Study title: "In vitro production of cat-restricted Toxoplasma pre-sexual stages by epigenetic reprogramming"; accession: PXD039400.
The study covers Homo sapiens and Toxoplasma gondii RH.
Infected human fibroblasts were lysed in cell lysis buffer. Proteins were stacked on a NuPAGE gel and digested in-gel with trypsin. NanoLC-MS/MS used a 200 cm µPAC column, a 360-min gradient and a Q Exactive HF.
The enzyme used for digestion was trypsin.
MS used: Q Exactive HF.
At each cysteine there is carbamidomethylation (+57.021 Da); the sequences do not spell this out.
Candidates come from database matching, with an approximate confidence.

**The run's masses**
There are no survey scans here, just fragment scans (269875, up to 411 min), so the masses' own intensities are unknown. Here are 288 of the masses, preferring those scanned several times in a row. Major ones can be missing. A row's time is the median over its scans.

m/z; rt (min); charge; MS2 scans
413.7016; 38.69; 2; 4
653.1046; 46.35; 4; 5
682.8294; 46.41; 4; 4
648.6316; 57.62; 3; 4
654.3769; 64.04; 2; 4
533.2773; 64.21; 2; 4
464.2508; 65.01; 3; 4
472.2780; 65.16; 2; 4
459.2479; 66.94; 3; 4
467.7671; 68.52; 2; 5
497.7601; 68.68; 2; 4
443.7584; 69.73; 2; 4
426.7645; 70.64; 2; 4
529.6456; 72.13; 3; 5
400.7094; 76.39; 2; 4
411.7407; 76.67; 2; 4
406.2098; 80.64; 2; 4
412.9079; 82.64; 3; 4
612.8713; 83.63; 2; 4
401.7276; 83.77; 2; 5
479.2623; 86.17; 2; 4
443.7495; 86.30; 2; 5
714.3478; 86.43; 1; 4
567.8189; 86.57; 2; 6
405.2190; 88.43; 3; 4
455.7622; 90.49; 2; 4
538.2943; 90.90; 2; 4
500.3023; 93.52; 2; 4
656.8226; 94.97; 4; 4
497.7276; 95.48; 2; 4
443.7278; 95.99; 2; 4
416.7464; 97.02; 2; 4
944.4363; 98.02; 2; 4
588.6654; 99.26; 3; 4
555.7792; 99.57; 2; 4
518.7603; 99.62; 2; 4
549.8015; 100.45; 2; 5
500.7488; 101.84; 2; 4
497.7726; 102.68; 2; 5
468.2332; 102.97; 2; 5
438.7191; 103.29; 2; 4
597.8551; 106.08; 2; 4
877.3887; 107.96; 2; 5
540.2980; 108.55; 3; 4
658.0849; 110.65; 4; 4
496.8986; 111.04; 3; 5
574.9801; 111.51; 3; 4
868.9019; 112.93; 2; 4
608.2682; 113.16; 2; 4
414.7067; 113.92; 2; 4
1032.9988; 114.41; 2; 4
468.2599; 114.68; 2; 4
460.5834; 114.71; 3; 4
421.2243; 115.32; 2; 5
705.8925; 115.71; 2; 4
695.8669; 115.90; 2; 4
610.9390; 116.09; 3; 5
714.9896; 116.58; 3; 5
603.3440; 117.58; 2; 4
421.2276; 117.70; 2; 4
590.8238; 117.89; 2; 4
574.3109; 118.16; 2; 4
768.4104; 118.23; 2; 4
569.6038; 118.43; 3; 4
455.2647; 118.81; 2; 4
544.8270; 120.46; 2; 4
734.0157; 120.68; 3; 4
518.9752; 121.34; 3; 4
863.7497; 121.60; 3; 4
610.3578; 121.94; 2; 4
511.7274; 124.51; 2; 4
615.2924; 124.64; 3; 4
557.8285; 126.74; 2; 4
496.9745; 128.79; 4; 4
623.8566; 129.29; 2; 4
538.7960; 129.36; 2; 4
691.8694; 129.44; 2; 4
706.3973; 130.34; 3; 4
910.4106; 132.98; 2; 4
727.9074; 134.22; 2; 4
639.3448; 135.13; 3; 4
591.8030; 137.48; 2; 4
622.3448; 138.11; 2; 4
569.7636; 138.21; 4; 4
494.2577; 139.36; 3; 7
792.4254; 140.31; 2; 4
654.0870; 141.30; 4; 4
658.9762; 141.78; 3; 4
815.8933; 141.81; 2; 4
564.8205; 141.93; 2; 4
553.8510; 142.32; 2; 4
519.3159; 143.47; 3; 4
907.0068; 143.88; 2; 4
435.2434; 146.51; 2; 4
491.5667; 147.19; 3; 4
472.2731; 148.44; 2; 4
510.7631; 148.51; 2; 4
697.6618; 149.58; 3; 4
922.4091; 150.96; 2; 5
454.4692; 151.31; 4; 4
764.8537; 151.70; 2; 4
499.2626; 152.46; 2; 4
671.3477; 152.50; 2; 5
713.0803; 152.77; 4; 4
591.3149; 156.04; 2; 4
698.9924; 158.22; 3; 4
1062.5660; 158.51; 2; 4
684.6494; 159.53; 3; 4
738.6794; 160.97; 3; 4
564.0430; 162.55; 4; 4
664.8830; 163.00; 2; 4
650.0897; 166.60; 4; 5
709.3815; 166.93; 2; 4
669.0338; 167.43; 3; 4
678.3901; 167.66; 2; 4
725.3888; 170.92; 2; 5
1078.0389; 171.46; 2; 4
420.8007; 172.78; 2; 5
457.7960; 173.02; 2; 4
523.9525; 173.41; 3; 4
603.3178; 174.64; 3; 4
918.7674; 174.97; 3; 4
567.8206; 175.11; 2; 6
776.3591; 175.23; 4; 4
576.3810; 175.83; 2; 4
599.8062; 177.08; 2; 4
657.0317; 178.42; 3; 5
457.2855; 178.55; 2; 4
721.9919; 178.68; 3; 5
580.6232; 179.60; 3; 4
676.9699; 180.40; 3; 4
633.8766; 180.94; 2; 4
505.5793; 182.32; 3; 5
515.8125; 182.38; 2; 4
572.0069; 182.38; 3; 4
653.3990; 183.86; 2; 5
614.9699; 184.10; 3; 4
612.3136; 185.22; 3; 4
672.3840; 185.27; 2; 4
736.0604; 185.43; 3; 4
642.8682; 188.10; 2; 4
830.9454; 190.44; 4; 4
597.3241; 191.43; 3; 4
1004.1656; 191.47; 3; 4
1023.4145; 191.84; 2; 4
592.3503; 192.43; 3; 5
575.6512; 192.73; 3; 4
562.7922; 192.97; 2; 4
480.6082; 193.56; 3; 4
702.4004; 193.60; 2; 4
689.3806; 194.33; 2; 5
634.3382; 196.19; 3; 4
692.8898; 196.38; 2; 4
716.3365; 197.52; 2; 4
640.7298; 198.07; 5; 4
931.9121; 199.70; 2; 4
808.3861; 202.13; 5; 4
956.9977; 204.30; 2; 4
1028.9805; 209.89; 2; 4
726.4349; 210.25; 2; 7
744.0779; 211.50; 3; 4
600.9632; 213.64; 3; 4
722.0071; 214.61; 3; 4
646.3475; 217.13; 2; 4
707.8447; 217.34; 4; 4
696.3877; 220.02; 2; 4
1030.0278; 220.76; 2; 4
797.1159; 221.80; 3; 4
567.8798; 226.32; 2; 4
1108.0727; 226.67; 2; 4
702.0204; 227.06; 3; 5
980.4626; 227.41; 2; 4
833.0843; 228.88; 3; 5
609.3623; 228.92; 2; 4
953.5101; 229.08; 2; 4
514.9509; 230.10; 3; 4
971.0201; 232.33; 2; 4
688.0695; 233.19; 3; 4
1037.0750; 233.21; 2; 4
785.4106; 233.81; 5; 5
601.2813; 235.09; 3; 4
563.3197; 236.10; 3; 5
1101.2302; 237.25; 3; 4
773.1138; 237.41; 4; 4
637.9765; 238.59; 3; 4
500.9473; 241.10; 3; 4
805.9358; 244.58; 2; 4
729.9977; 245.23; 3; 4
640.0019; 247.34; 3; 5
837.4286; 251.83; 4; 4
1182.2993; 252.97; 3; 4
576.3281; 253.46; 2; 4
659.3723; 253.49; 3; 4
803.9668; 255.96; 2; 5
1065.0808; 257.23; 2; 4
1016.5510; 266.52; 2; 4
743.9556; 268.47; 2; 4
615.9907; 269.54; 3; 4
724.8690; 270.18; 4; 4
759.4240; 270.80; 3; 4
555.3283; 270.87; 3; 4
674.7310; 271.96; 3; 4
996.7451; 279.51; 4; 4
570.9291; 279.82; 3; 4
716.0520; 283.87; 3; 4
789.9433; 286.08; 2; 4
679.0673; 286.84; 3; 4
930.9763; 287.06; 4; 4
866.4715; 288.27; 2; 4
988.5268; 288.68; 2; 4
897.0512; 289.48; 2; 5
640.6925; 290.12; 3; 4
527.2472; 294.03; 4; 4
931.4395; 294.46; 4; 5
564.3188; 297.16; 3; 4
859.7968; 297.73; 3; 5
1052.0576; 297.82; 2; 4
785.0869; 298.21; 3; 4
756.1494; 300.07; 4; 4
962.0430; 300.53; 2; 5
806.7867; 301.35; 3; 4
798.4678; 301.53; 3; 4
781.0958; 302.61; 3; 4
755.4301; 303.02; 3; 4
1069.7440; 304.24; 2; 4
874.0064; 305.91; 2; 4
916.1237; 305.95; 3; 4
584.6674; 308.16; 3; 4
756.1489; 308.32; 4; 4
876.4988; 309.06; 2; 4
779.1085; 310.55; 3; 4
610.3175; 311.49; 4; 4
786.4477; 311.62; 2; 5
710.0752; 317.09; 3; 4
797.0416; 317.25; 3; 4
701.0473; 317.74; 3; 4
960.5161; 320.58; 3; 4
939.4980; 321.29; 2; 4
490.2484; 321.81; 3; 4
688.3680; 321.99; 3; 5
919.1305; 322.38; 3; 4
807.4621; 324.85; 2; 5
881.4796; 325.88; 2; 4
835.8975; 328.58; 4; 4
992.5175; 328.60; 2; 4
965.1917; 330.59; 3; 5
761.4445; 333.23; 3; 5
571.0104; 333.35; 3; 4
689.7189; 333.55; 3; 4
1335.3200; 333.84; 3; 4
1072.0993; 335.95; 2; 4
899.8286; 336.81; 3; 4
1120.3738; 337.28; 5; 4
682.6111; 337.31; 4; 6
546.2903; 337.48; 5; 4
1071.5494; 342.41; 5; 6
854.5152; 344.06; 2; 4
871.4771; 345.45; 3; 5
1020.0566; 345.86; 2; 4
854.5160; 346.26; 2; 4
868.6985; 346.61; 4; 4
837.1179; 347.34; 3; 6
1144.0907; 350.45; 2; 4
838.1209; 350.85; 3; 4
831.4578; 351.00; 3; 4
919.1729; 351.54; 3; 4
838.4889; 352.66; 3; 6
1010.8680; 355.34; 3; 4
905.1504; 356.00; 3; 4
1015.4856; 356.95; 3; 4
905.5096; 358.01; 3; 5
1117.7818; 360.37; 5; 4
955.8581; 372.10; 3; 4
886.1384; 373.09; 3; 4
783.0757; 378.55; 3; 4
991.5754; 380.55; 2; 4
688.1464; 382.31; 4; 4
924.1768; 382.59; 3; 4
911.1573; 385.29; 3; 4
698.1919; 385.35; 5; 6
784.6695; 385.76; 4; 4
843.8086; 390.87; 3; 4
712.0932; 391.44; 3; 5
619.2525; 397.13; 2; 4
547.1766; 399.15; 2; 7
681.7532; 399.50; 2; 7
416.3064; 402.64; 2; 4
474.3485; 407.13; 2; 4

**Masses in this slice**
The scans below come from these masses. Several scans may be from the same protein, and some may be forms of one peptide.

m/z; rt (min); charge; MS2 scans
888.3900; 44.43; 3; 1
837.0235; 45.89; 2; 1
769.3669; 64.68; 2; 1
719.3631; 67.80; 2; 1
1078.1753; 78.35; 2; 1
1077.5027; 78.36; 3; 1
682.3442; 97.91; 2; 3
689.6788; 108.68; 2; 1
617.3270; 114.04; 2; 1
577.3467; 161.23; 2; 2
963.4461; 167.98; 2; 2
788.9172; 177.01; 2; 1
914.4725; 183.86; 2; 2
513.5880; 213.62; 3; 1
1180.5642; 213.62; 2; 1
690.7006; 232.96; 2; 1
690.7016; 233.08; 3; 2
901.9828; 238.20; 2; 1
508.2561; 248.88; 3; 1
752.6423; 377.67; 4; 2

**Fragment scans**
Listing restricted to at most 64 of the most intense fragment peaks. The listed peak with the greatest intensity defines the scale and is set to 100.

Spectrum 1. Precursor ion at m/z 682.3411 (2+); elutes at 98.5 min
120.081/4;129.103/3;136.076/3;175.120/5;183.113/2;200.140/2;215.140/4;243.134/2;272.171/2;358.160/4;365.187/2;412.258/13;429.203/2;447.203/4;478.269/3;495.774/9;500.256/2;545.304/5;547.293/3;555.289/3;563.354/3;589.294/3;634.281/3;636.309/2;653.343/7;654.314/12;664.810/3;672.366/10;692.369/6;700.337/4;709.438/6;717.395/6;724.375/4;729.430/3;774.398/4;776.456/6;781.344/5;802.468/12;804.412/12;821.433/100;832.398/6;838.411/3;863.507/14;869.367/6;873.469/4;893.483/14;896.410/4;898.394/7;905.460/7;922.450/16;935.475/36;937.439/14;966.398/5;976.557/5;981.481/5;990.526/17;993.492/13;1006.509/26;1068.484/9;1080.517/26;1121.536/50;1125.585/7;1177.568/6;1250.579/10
Peak identities: 175.120 (y1 +R), 653.343 (y5), 724.375 (y6 +A), 821.433 (y7 +P), 935.475 (y8 +N), 1006.509 (y9 +A), 1121.536 (y10 +D), 1250.579 (y11 +E), 243.134 (b2 +IE), 358.160 (b3 +D), 429.203 (b4 +A), 636.309 (y5-NH3), 804.412 (y7-NH3), 215.140 (a2), 447.203 (int. PAFM), 120.081 (F immonium)
Candidate sequences:
1) IEDANPAFMISR (confidence 0.99)
Likely co-fragmented peptide: SVPSASDLELMSK/2 at m/z 682.34, with 365.187 (y3), 478.269 (y4), 922.450 (y8), 993.492 (y9), 1080.517 (y10), 1177.568 (y11)

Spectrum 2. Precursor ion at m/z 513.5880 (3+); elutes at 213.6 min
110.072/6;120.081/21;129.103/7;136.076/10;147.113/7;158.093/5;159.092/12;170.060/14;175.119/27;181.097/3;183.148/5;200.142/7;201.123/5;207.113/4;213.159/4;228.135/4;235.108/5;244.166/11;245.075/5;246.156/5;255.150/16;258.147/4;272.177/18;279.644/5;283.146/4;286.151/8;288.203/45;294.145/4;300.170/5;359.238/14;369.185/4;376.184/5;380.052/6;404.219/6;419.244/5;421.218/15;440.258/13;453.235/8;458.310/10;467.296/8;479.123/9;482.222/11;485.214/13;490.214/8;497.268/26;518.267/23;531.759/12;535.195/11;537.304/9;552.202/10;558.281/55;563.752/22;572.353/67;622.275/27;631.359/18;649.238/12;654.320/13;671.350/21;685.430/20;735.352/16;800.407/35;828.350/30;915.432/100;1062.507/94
Peak identities: 175.119 (y1 +R), 485.214 (y3 +YM[+15.9949]), 622.275 (y4 +H), 735.352 (y5 +I), 490.214 (y7(2+) +DE), 563.752 (y8(2+) +F), 300.170 (b2 +WL), 158.093 (y1-NH3), 421.218 (y3-CH4SO), 800.407 (y6-CH4SO), 915.432 (y7-CH4SO), 272.177 (a2), 110.072 (H immonium), 120.081 (F immonium), 136.076 (Y immonium), 159.092 (W immonium)
Candidate sequences:
1) WLIFDEIHYM[+15.9949]R (confidence 0.99)

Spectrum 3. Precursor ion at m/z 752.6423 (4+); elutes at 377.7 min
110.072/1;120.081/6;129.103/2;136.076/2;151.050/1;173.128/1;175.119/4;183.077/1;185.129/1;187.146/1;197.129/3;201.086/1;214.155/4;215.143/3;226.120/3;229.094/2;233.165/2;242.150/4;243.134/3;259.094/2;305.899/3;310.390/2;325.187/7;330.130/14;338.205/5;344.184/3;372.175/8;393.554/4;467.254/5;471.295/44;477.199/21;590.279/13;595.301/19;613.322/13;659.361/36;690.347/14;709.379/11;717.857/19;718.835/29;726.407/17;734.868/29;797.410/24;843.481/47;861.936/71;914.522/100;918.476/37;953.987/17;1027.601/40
Peak identities: 471.295 (y4), 690.347 (y11(2+)), 797.410 (y13(2+) +TL), 861.936 (y14(2+) +E), 918.476 (y15(2+) +L), 953.987 (y16(2+) +A), 242.150 (b2 +QL), 613.322 (b5 +IEE), 726.407 (b6 +I), 129.103 (y1-H2O), 338.205 (b3-NH3), 467.254 (b4-NH3), 595.301 (b5-H2O), 709.379 (b6-NH3), 214.155 (a2), 185.129 (int. AL), 226.120 (int. PQ), 229.094 (int. NN), 243.134 (int. IE), 259.094 (int. EE), 325.187 (int. PQV), 344.184 (int. LET), 372.175 (int. IEE), 110.072 (H immonium), 120.081 (F immonium)
Candidate sequences:
1) QLIEEIFNNALETLEEEDRHLPQVK (confidence 0.90)

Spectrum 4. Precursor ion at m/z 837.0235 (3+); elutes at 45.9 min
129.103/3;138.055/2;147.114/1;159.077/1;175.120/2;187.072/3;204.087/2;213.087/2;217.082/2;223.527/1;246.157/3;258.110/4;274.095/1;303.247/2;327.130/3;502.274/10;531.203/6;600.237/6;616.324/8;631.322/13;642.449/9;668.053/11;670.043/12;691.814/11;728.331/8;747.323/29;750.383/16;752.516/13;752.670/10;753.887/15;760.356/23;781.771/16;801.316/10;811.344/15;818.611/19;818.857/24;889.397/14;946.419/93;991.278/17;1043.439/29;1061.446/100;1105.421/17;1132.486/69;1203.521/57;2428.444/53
Peak identities: 175.120 (y1 +R), 246.157 (y2 +A), 502.274 (y4 +QQ), 631.322 (y5 +E), 760.356 (y6 +E), 889.397 (y7 +E), 946.419 (y8 +G), 1061.446 (y9 +D), 1132.486 (y10 +A), 1203.521 (y11 +A), 187.072 (b2 +GE), 258.110 (b3 +A), 747.323 (b8), 1105.421 (b12), 1043.439 (y9-H2O), 327.130 (b4-H2O), 159.077 (a2), 217.082 (int. TD)
Candidate sequences:
1) GEASTEATDAGDAQAADGEEEQQAR via the M+2 peak (confidence 0.99)

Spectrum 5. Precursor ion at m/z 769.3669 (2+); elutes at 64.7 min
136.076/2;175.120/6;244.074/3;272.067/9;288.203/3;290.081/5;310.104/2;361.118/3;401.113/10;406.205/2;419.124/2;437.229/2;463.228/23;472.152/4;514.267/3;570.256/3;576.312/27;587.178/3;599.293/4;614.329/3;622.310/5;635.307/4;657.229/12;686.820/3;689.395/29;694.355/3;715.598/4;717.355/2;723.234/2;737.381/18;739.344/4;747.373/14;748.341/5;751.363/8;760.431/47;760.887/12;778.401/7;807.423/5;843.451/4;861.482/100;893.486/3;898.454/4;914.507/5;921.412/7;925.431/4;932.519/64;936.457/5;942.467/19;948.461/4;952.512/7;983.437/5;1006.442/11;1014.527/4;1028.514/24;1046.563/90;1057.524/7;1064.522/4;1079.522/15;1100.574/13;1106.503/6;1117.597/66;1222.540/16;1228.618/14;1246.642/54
Peak identities: 175.120 (y1 +R), 406.205 (y4 +SGS), 463.228 (y5 +G), 576.312 (y6 +L), 689.395 (y7 +L), 760.431 (y8 +A), 861.482 (y9 +T), 932.519 (y10 +A), 1046.563 (y11 +N), 1117.597 (y12 +A), 1246.642 (y13 +E), 290.081 (b2 +EC), 419.124 (b3 +E), 914.507 (y10-H2O), 1100.574 (y12-NH3), 401.113 (b3-H2O), 472.152 (b4-H2O), 587.178 (b5-NH3), 657.229 (b6-H2O), 361.118 (int. CEA)
Candidate sequences:
1) ECEANATALLGSGSR via the M+2 peak (confidence 0.99)

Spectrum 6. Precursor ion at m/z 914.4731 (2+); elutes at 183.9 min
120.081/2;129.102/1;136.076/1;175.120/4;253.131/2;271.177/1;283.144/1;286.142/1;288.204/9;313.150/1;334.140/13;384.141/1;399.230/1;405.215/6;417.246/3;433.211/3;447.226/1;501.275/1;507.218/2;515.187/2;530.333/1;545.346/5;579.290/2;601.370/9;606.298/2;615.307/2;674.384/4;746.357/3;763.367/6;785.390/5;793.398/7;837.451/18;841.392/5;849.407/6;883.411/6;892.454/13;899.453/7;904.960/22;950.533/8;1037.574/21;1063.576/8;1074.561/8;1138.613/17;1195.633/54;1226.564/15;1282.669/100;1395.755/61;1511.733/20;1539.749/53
Peak identities: 175.120 (y1 +R), 288.204 (y2 +I), 545.346 (y5 +GTV), 674.384 (y6 +E), 837.451 (y7 +Y), 950.533 (y8 +I), 1037.574 (y9 +S), 1138.613 (y10 +T), 1195.633 (y11 +G), 1282.669 (y12 +S), 1395.755 (y13 +L), 334.140 (b3 +FAD), 433.211 (b4 +V), 271.177 (y2-NH3), 405.215 (a4), 286.142 (int. ADV), 120.081 (F immonium), 136.076 (Y immonium)
Candidate sequences:
1) FADVLSGTSIYEGTVIR (confidence 0.90)

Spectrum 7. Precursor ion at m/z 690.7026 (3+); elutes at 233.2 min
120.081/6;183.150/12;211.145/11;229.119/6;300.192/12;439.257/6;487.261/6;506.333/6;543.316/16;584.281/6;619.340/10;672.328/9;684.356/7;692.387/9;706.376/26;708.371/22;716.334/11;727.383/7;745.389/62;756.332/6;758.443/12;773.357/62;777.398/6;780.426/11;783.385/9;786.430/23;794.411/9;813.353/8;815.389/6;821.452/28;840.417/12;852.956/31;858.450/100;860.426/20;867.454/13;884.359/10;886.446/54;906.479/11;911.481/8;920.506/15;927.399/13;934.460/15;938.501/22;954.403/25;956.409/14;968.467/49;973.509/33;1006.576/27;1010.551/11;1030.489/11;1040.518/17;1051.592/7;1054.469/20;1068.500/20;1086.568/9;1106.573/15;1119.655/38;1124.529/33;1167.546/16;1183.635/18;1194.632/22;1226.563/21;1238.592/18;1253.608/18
Peak identities: 745.389 (y6), 860.426 (y7 +D), 973.509 (y8 +L), 487.261 (y8(2+)), 1086.568 (y9 +L), 1183.635 (y10 +P), 716.334 (b6), 773.357 (b7 +G), 886.446 (b8 +I), 727.383 (y6-H2O), 756.332 (b7-NH3), 858.450 (a8), 684.356 (parent-H2O(3+)), 439.257 (int. PLLD), 120.081 (F immonium)
Candidate sequences:
1) RFEPEGGIPLLDPIQEMK via the M+1 peak (confidence 0.90)

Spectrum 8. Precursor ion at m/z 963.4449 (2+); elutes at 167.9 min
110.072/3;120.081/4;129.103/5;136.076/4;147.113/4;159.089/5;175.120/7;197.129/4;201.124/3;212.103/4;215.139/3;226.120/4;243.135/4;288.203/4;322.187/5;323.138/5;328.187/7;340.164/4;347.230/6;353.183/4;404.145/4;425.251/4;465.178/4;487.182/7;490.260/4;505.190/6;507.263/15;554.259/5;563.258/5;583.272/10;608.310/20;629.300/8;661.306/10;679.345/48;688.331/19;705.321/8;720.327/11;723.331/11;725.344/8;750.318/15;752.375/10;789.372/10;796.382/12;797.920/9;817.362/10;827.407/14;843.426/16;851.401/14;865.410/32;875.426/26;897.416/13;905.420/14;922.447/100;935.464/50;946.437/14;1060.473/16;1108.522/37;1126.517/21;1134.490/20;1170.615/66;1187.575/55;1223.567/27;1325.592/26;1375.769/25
Peak identities: 147.113 (y1 +K), 347.230 (y3 +LS), 507.263 (y4 +C), 608.310 (y5 +T), 679.345 (y6 +A), 922.447 (y8 +GW), 1108.522 (y9 +W), 1223.567 (y10 +D), 328.187 (b3 +LVD), 817.362 (b8), 1060.473 (b10 +WG), 129.103 (y1-H2O), 905.420 (y8-NH3), 583.272 (b6-H2O), 159.089 (W immonium)
Candidate sequences:
1) LVDESGTDWGWATCLSK via the M+1 peak (confidence 0.99)

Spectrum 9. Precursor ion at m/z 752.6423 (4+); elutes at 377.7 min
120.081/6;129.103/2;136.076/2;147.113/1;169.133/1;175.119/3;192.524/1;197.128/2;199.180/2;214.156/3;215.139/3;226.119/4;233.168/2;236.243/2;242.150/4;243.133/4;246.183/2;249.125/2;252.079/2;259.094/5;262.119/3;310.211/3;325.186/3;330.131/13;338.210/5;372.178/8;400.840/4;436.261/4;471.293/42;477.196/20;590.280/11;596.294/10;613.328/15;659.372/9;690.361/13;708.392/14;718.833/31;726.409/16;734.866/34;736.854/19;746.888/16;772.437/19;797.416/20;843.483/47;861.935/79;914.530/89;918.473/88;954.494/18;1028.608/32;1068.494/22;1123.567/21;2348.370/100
Same precursor as scan 3 and at about the same time. Shared peaks include scan 3's b2, b5, b6, y4, y11(2+), y13(2+), y14(2+) and y15(2+).
Peak identities: 147.113 (y1 +K), 246.183 (y2 +V), 471.293 (y4 +PQ), 690.361 (y11(2+)), 746.888 (y12(2+) +L), 797.416 (y13(2+) +T), 861.935 (y14(2+) +E), 918.473 (y15(2+) +L), 242.150 (b2 +QL), 613.328 (b5 +IEE), 726.409 (b6 +I), 954.494 (b24(3+)), 129.103 (y1-H2O), 338.210 (b3-NH3), 596.294 (b5-NH3), 708.392 (b6-H2O), 214.156 (a2), 197.128 (int. TL-H2O), 215.139 (int. TL), 226.119 (int. PQ), 243.133 (int. IE), 259.094 (int. EE), 262.119 (int. FN), 325.186 (int. PQV), 372.178 (int. IEE), 120.081 (F immonium)
Candidate sequences:
1) QLIEEIFNNALETLEEEDRHLPQVK (confidence 0.90)

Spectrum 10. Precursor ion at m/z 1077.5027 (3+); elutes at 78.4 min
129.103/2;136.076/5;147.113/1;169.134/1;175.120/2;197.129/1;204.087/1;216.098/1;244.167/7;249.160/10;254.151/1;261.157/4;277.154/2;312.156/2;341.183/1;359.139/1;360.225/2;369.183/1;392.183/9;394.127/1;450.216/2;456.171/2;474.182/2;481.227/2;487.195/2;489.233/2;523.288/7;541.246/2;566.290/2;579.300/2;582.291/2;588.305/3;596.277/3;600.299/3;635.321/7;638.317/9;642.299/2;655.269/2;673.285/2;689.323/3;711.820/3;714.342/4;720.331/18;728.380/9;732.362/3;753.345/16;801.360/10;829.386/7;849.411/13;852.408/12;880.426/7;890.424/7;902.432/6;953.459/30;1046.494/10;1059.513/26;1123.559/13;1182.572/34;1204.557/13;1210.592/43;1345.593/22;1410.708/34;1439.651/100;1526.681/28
Peak identities: 147.113 (y1 +K), 261.157 (y2 +N), 360.225 (y3 +V), 523.288 (y4 +Y), 638.317 (y5 +D), 753.345 (y6 +D), 852.408 (y7 +V), 953.459 (y8 +T), 1182.572 (y10 +TQ), 1439.651 (y12 +PC), 720.331 (y12(2+)), 1526.681 (y13 +S), 277.154 (b2 +YI), 392.183 (b3 +D), 489.233 (b4 +P), 588.305 (b5 +V), 732.362 (b7 +GS), 890.424 (b9 +SA), 129.103 (y1-H2O), 711.820 (y12-NH3(2+)), 714.342 (b7-H2O), 600.299 (b12-NH3(2+)), 1345.593 (b26-H2O(2+)), 249.160 (a2), 169.134 (int. PV-CO), 197.129 (int. PV), 254.151 (int. PVG), 312.156 (int. DPV), 341.183 (int. PVGS), 359.139 (int. PCT), 394.127 (int. DDY), 487.195 (int. PCTQ), 136.076 (Y immonium)
Candidate sequences:
1) YIDPVGSSATKPSENSASPCTQTVDDYVNK (confidence 0.99)

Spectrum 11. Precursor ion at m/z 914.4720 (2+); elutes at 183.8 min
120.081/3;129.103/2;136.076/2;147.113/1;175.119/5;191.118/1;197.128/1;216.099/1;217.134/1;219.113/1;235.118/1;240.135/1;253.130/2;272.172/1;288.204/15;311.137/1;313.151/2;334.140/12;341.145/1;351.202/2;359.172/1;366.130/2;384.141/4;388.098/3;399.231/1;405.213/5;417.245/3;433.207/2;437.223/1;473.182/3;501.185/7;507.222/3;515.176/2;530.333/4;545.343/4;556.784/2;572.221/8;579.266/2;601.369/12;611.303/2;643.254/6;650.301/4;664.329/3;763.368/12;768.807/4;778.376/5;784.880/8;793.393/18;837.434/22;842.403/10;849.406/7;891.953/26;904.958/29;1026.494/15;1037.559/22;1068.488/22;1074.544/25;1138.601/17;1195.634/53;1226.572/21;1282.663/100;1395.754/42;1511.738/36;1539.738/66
The same precursor as scan 6 and at about the same time. Recurring here: that scan's y1, y2, y5, y9, y10, y11, y12 and y13.
Peak identities: 175.119 (y1 +R), 288.204 (y2 +I), 545.343 (y5 +GTV), 1037.559 (y9), 1138.601 (y10 +T), 1195.634 (y11 +G), 1282.663 (y12 +S), 1395.754 (y13 +L), 219.113 (b2 +FA), 334.140 (b3 +D), 433.207 (b4 +V), 191.118 (a2), 405.213 (a4), 120.081 (F immonium), 136.076 (Y immonium)
Candidate sequences:
1) FADVLSGTSIYEGTVIR (confidence 0.90)

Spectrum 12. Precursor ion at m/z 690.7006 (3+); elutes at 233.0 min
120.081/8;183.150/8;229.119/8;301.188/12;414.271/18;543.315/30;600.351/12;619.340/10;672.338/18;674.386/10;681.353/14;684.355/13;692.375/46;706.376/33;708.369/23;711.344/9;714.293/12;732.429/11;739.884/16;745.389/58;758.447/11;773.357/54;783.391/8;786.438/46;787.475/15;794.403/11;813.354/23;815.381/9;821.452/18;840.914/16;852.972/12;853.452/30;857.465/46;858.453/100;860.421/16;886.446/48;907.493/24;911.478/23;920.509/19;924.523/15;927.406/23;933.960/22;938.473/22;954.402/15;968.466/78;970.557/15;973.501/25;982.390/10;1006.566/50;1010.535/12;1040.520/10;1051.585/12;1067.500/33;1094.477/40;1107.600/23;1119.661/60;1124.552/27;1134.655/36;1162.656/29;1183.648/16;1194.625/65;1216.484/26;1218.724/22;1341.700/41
Peak identities: 745.389 (y6), 860.421 (y7 +D), 973.501 (y8 +L), 1183.648 (y10 +PL), 773.357 (b7), 886.446 (b8 +I), 858.453 (a8), 684.355 (parent-H2O(3+)), 120.081 (F immonium)
Candidate sequences:
1) RFEPEGGIPLLDPIQEMK via the M+1 peak (confidence 0.75)

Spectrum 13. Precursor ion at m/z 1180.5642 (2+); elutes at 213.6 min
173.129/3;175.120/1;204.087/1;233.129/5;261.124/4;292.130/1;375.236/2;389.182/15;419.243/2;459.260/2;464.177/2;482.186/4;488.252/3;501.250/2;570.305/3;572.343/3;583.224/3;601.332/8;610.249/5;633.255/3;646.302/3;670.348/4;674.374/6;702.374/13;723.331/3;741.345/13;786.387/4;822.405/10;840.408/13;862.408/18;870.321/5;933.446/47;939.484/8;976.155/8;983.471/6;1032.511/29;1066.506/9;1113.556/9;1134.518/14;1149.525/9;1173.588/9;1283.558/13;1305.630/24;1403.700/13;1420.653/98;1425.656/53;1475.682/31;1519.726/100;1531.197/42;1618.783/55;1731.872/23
Peak identities: 175.120 (y1 +R), 375.236 (y3 +SI), 601.332 (y5 +PE), 702.374 (y6 +T), 862.408 (y7 +C), 933.446 (y8 +A), 1032.511 (y9 +V), 1305.630 (y11 +CL), 1420.653 (y12 +D), 1519.726 (y13 +V), 1618.783 (y14 +V), 1731.872 (y15 +L), 741.345 (b7), 840.408 (b8 +V), 939.484 (b9 +V), 1113.556 (y20-H2O(2+)), 482.186 (b5-H2O), 610.249 (b6-H2O), 723.331 (b7-H2O), 822.405 (b8-H2O)
Candidate sequences:
1) DGPTEQLVVDCLVACTPESIR via the M+1 peak (confidence 0.99)

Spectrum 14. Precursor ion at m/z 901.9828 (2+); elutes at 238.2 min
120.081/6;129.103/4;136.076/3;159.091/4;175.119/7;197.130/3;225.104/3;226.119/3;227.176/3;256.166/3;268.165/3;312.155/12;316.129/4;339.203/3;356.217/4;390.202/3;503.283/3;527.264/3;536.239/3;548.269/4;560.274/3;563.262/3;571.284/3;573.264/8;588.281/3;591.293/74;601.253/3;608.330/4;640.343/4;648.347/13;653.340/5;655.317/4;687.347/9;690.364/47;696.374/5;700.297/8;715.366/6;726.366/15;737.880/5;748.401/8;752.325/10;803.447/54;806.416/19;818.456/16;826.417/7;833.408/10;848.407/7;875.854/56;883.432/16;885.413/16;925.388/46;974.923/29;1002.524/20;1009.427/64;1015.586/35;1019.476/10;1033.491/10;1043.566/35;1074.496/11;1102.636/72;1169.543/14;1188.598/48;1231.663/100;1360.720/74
Peak identities: 175.119 (y1 +R), 591.293 (y5), 690.364 (y6 +V), 803.447 (y7 +L), 1015.586 (y9 +IV), 1102.636 (y10 +S), 1231.663 (y11 +E), 1360.720 (y12 +E), 256.166 (b3 +GVV), 571.284 (b5 +WE), 129.103 (a2), 197.130 (int. VP), 316.129 (int. WE), 159.091 (W immonium)
Candidate sequences:
1) GVVWEESIVLVPSTMR via the M+1 peak (confidence 0.99)

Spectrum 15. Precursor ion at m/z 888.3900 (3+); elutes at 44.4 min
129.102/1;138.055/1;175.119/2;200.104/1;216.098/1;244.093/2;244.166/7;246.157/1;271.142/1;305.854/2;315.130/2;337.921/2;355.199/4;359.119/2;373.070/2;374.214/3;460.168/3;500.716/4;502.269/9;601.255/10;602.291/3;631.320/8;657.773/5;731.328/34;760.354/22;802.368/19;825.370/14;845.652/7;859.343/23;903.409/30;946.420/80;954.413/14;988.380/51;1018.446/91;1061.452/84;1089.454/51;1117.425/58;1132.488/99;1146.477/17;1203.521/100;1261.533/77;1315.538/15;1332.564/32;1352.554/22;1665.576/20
Peak identities: 175.119 (y1 +R), 246.157 (y2 +A), 374.214 (y3 +Q), 502.269 (y4 +Q), 631.320 (y5 +E), 760.354 (y6 +E), 946.420 (y8 +GE), 1061.452 (y9 +D), 1132.488 (y10 +A), 1203.521 (y11 +A), 602.291 (b6), 731.328 (b7 +E), 802.368 (b8 +A), 903.409 (b9 +T), 1018.446 (b10 +D), 1261.533 (b13 +AGD), 1332.564 (b14 +A), 500.716 (b10-H2O(2+)), 1315.538 (b14-NH3), 657.773 (b14-H2O(2+)), 200.104 (int. AQ), 244.093 (int. DAG), 315.130 (int. DAQ), 359.119 (int. DAGD)
Candidate sequences:
1) RGEASTEATDAGDAQAADGEEEQQAR (confidence 0.99)

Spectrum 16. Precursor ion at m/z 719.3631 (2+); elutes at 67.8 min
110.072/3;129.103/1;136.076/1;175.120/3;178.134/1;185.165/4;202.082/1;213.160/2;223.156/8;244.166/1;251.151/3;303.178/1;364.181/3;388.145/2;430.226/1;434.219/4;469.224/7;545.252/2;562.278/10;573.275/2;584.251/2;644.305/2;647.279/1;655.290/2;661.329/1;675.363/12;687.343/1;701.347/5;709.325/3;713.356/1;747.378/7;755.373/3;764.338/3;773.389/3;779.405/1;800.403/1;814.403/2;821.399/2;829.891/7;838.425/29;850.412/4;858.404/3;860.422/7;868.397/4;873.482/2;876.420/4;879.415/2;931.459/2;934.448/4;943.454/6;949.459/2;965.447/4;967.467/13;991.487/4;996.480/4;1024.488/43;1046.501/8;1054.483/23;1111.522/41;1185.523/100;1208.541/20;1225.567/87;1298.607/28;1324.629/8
Peak identities: 175.120 (y1 +R), 303.178 (y3 +AG), 434.219 (y4 +M), 562.278 (y5 +Q), 675.363 (y6 +I), 838.425 (y7 +Y), 967.467 (y8 +E), 1024.488 (y9 +G), 1111.522 (y10 +S), 1225.567 (y11 +N), 1324.629 (y12 +V), 213.160 (b2 +IV), 545.252 (y5-NH3), 821.399 (y7-NH3), 949.459 (y8-H2O), 1208.541 (y11-NH3), 185.165 (a2), 202.082 (int. NS), 388.145 (int. NSGE), 136.076 (Y immonium)
Candidate sequences:
1) IVNSGEYIQMAGR (confidence 0.99)
Likely co-fragmented peptide: HIMGQNVADYMR/2 at m/z 717.84, with 251.151 (b2), 469.224 (y3), 584.251 (y4), 655.290 (y5), 868.397 (y7)

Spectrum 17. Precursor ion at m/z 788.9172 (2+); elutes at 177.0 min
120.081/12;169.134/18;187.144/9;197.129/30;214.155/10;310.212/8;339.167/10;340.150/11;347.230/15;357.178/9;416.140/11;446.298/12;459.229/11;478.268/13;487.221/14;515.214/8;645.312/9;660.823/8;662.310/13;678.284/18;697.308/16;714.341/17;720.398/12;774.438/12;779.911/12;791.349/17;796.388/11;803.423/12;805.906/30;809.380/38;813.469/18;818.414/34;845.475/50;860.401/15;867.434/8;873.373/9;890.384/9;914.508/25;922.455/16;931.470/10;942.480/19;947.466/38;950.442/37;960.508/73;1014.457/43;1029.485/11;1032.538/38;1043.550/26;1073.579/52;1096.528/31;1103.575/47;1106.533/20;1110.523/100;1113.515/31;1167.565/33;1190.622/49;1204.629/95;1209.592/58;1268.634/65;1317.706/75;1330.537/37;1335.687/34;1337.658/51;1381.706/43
Peak identities: 347.230 (y3 +TVK), 446.298 (y4 +V), 774.438 (y7 +NDV), 845.475 (y8 +A), 960.508 (y9 +D), 1073.579 (y10 +L), 1335.687 (y12 +DF), 357.178 (b3 +QLD), 339.167 (b3-H2O), 340.150 (b3-NH3), 487.221 (b4-NH3), 714.341 (b6-H2O), 1014.457 (b9-H2O), 1113.515 (b10-H2O), 214.155 (a2), 779.911 (parent-H2O(2+)), 416.140 (int. DAND), 120.081 (F immonium)
Candidate sequences:
1) QLDFLDANDVVTVK (confidence 0.99)

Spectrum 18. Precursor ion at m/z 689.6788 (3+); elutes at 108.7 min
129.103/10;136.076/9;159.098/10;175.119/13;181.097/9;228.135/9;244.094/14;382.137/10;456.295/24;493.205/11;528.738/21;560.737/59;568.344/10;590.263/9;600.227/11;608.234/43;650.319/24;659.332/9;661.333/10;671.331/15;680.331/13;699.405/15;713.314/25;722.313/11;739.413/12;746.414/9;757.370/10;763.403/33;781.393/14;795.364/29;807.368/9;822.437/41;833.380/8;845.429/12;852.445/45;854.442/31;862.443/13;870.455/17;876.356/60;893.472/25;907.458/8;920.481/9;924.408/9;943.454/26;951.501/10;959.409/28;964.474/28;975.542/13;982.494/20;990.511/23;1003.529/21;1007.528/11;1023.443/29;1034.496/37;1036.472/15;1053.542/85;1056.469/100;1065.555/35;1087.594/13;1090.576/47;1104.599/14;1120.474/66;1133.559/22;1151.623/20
Peak identities: 650.319 (y5), 763.403 (y6 +L), 1104.599 (y9 +EVL), 382.137 (b3 +HDE), 608.234 (b5 +PE), 833.380 (b7 +PK), 129.103 (y1-H2O)
Candidate sequences:
1) HDEPEPKEEVLLTCLEK via the M+1 peak (confidence 0.90)

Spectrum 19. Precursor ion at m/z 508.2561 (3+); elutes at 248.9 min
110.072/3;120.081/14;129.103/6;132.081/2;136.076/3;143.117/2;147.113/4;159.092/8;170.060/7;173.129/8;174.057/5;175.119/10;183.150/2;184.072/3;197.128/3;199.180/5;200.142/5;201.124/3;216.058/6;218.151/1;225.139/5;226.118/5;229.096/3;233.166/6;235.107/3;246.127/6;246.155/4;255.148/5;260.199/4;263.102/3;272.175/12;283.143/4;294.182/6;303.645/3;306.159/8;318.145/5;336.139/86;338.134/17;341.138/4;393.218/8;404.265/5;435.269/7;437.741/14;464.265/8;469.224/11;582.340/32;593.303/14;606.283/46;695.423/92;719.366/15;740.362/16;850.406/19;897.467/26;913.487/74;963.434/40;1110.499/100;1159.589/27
Compared with scan 2, this peptide measures about 16.00 Da lighter. Recurring here: scan 2's y1. Shifted by that mass: that scan's y3 to 469.224, y4 to 606.283, y5 to 719.366.
Peak identities: 175.119 (y1 +R), 306.159 (y2 +M), 469.224 (y3 +Y), 606.283 (y4 +H), 303.645 (y4(2+)), 719.366 (y5 +I), 963.434 (y7 +DE), 1110.499 (y8 +F), 272.175 (a2), 110.072 (H immonium), 120.081 (F immonium), 136.076 (Y immonium), 159.092 (W immonium)
Candidate sequences:
1) WLIFDEIHYMR (confidence 0.99)

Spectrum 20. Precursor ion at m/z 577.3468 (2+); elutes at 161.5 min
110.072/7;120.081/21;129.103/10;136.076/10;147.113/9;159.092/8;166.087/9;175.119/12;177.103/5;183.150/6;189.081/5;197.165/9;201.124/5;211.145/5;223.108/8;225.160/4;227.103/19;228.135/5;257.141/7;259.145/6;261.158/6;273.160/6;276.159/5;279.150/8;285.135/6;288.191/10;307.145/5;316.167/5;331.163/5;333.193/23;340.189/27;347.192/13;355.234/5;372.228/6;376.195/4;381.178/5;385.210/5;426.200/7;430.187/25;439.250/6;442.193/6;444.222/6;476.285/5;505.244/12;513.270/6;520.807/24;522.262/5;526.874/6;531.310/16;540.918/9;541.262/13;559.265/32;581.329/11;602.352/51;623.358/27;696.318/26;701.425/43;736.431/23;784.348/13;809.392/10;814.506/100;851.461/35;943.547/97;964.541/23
Peak identities: 147.113 (y1 +K), 276.159 (y2 +E), 347.192 (y3 +A), 531.310 (y5 +AI), 602.352 (y6 +A), 701.425 (y7 +V), 814.506 (y8 +L), 943.547 (y9 +E), 520.807 (y10(2+) +P), 211.145 (b2 +LP), 340.189 (b3 +E), 129.103 (y1-H2O), 183.150 (a2), 227.103 (int. PE), 355.234 (int. LVAA), 385.210 (int. AIAE), 581.329 (int. PELVAA)
Candidate sequences:
1) LPELVAAIAEK (confidence 0.99)

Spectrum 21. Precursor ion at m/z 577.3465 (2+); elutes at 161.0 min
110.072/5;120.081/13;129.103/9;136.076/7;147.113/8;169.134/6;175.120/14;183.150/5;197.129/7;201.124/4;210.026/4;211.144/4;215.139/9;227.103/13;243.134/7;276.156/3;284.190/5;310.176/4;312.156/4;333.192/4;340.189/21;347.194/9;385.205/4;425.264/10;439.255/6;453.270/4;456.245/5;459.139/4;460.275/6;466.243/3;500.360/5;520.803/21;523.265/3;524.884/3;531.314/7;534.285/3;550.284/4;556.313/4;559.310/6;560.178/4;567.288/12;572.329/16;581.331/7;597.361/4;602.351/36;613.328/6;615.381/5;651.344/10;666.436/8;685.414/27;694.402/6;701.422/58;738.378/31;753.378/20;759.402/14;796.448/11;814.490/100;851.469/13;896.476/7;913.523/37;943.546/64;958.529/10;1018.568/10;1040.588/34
The same precursor as scan 20. The peaks in common include that scan's y2, y3, y5, y6, y7, y8, y9 and y10(2+).
Peak identities: 147.113 (y1 +K), 276.156 (y2 +E), 347.194 (y3 +A), 460.275 (y4 +I), 531.314 (y5 +A), 602.351 (y6 +A), 701.422 (y7 +V), 814.490 (y8 +L), 943.546 (y9 +E), 1040.588 (y10 +P), 520.803 (y10(2+)), 211.144 (b2 +LP), 340.189 (b3 +E), 453.270 (b4 +L), 694.402 (b7 +VAA), 129.103 (y1-H2O), 183.150 (a2), 227.103 (int. PE), 439.255 (int. PELV), 581.331 (int. PELVAA)
Candidate sequences:
1) LPELVAAIAEK (confidence 0.99)
Likely co-fragmented peptide: ELVELFLHR/2 at m/z 578.33, with 175.120 (y1), 243.134 (b2), 425.264 (y3), 572.329 (y4), 685.414 (y5), 913.523 (y7)

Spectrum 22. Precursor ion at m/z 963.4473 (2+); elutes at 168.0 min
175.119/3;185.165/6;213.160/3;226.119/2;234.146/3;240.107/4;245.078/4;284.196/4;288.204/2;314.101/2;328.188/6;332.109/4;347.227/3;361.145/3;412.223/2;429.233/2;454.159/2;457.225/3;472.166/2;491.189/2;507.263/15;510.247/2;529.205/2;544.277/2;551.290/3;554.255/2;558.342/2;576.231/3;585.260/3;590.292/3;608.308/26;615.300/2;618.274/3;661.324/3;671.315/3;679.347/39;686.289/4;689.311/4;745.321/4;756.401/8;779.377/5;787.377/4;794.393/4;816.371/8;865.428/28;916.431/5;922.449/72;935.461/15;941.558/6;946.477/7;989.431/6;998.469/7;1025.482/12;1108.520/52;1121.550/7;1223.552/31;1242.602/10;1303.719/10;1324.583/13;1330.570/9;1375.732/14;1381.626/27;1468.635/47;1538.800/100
Peak identities: 234.146 (y2 +SK), 347.227 (y3 +L), 507.263 (y4 +C), 608.308 (y5 +T), 679.347 (y6 +A), 865.428 (y7 +W), 922.449 (y8 +G), 1108.520 (y9 +W), 1223.552 (y10 +D), 1324.583 (y11 +T), 1381.626 (y12 +G), 1468.635 (y13 +S), 213.160 (b2 +LV), 328.188 (b3 +D), 457.225 (b4 +E), 590.292 (y5-H2O), 661.324 (y6-H2O), 185.165 (a2), 429.233 (a4), 245.078 (int. DE), 314.101 (int. DES-H2O), 332.109 (int. DES)
Candidate sequences:
1) LVDESGTDWGWATCLSK via the M+1 peak (confidence 0.99)

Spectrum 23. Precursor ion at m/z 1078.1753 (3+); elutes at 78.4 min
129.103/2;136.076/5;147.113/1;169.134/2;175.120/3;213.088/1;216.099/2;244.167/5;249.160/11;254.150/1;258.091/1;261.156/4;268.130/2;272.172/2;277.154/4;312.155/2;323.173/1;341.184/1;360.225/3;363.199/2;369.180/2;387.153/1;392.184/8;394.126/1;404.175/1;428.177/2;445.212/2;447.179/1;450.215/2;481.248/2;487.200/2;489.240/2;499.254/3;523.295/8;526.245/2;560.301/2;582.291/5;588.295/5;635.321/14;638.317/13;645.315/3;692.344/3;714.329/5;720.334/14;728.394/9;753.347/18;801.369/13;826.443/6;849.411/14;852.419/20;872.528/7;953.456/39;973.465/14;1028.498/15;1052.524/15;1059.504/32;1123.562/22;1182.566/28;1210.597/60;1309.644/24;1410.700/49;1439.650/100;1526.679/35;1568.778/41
Peak identities: 147.113 (y1 +K), 261.156 (y2 +N), 360.225 (y3 +V), 523.295 (y4 +Y), 638.317 (y5 +D), 753.347 (y6 +D), 852.419 (y7 +V), 953.456 (y8 +T), 1182.566 (y10 +TQ), 1439.650 (y12 +PC), 720.334 (y12(2+)), 1526.679 (y13 +S), 277.154 (b2 +YI), 392.184 (b3 +D), 489.240 (b4 +P), 588.295 (b5 +V), 645.315 (b6 +G), 129.103 (y1-H2O), 801.369 (b8-H2O), 973.465 (b10-H2O), 249.160 (a2), 213.088 (int. DP), 254.150 (int. PVG), 258.091 (int. PC), 312.155 (int. DPV), 341.184 (int. PVGS), 369.180 (int. DPVG), 394.126 (int. DDY), 428.177 (int. PSEN), 487.200 (int. PCTQ), 499.254 (int. PVGSSA), 136.076 (Y immonium)
Candidate sequences:
1) YIDPVGSSATKPSENSASPCTQTVDDYVNK via the M+2 peak (confidence 0.95)

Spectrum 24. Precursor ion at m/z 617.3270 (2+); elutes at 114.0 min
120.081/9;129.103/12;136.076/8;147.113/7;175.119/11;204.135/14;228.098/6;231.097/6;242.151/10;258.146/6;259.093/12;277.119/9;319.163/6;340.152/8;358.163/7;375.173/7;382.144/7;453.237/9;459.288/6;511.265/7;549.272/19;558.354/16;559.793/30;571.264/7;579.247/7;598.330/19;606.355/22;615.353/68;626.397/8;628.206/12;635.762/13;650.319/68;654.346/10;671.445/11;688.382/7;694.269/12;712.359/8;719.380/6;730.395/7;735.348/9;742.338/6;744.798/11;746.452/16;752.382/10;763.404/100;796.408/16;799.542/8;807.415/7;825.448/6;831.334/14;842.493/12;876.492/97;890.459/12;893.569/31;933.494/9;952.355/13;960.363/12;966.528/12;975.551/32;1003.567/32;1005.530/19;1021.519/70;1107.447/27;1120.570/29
Peak identities: 147.113 (y1 +K), 549.272 (y4 +CLE), 650.319 (y5 +T), 763.404 (y6 +L), 876.492 (y7 +L), 975.551 (y8 +V), 259.093 (b2 +EE), 358.163 (b3 +V), 129.103 (y1-H2O), 258.146 (y2-H2O), 340.152 (b3-H2O), 453.237 (b4-H2O), 231.097 (a2), 375.173 (int. LTC)
Candidate sequences:
1) EEVLLTCLEK (confidence 0.99)

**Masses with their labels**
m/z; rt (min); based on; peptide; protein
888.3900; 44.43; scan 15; RGEASTEATDAGDAQAADGEEEQQAR; Putative Superkiller viralicidic activity 2 family 2 (B9QGC5)
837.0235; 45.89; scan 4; GEASTEATDAGDAQAADGEEEQQAR via the M+2 peak; Putative Superkiller viralicidic activity 2 family 2 (B9QGC5)
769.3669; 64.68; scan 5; ECEANATALLGSGSR via the M+2 peak; Putative Superkiller viralicidic activity 2 family 2 (B9QGC5)
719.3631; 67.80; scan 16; IVNSGEYIQMAGR; Putative Superkiller viralicidic activity 2 family 2 (B9QGC5)
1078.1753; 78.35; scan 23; YIDPVGSSATKPSENSASPCTQTVDDYVNK via the M+2 peak; Putative Superkiller viralicidic activity 2 family 2 (B9QGC5)
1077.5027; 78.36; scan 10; YIDPVGSSATKPSENSASPCTQTVDDYVNK; Putative Superkiller viralicidic activity 2 family 2 (B9QGC5)
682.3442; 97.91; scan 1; IEDANPAFMISR; Putative Superkiller viralicidic activity 2 family 2 (B9QGC5)
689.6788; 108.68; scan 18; HDEPEPKEEVLLTCLEK via the M+1 peak; Putative Superkiller viralicidic activity 2 family 2 (B9QGC5)
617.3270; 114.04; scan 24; EEVLLTCLEK; Putative Superkiller viralicidic activity 2 family 2 (B9QGC5)
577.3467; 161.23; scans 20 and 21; LPELVAAIAEK; Putative Superkiller viralicidic activity 2 family 2 (B9QGC5)
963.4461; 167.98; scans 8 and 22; LVDESGTDWGWATCLSK via the M+1 peak; Putative Superkiller viralicidic activity 2 family 2 (B9QGC5)
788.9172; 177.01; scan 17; QLDFLDANDVVTVK; Putative Superkiller viralicidic activity 2 family 2 (B9QGC5)
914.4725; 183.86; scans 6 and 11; FADVLSGTSIYEGTVIR; Putative Superkiller viralicidic activity 2 family 2 (B9QGC5)
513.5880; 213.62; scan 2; WLIFDEIHYM[+15.9949]R; Putative Superkiller viralicidic activity 2 family 2 (B9QGC5)
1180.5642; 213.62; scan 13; DGPTEQLVVDCLVACTPESIR via the M+1 peak; Putative Superkiller viralicidic activity 2 family 2 (B9QGC5)
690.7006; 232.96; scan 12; RFEPEGGIPLLDPIQEMK via the M+1 peak (uncertain); Putative Superkiller viralicidic activity 2 family 2 (B9QGC5), if the peptide is right
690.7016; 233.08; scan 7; RFEPEGGIPLLDPIQEMK via the M+1 peak; Putative Superkiller viralicidic activity 2 family 2 (B9QGC5)
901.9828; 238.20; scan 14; GVVWEESIVLVPSTMR via the M+1 peak; Putative Superkiller viralicidic activity 2 family 2 (B9QGC5)
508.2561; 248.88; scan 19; WLIFDEIHYMR; Putative Superkiller viralicidic activity 2 family 2 (B9QGC5)
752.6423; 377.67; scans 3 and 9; QLIEEIFNNALETLEEEDRHLPQVK; Putative Superkiller viralicidic activity 2 family 2 (B9QGC5)

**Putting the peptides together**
- Scans 1, 2, 3, 4, 5, 6, 7, 8, 9, 10, 11, 13, 14, 15, 16, 17, 18, 19, 20, 21, 22, 23 and 24: 17 peptides of Putative Superkiller viralicidic activity 2 family 2 (BN1205_034540, B9QGC5, Toxoplasma gondii). These scans cover residues 178-203, 345-355, 360-375, 495-509, 524-548, 617-629, 682-693, 783-799, 813-833, 912-929, 935-945, 1005-1018, 1063-1079, 1096-1125 and 1143-1159 of its 1206 residues. Scan 12 may belong here too.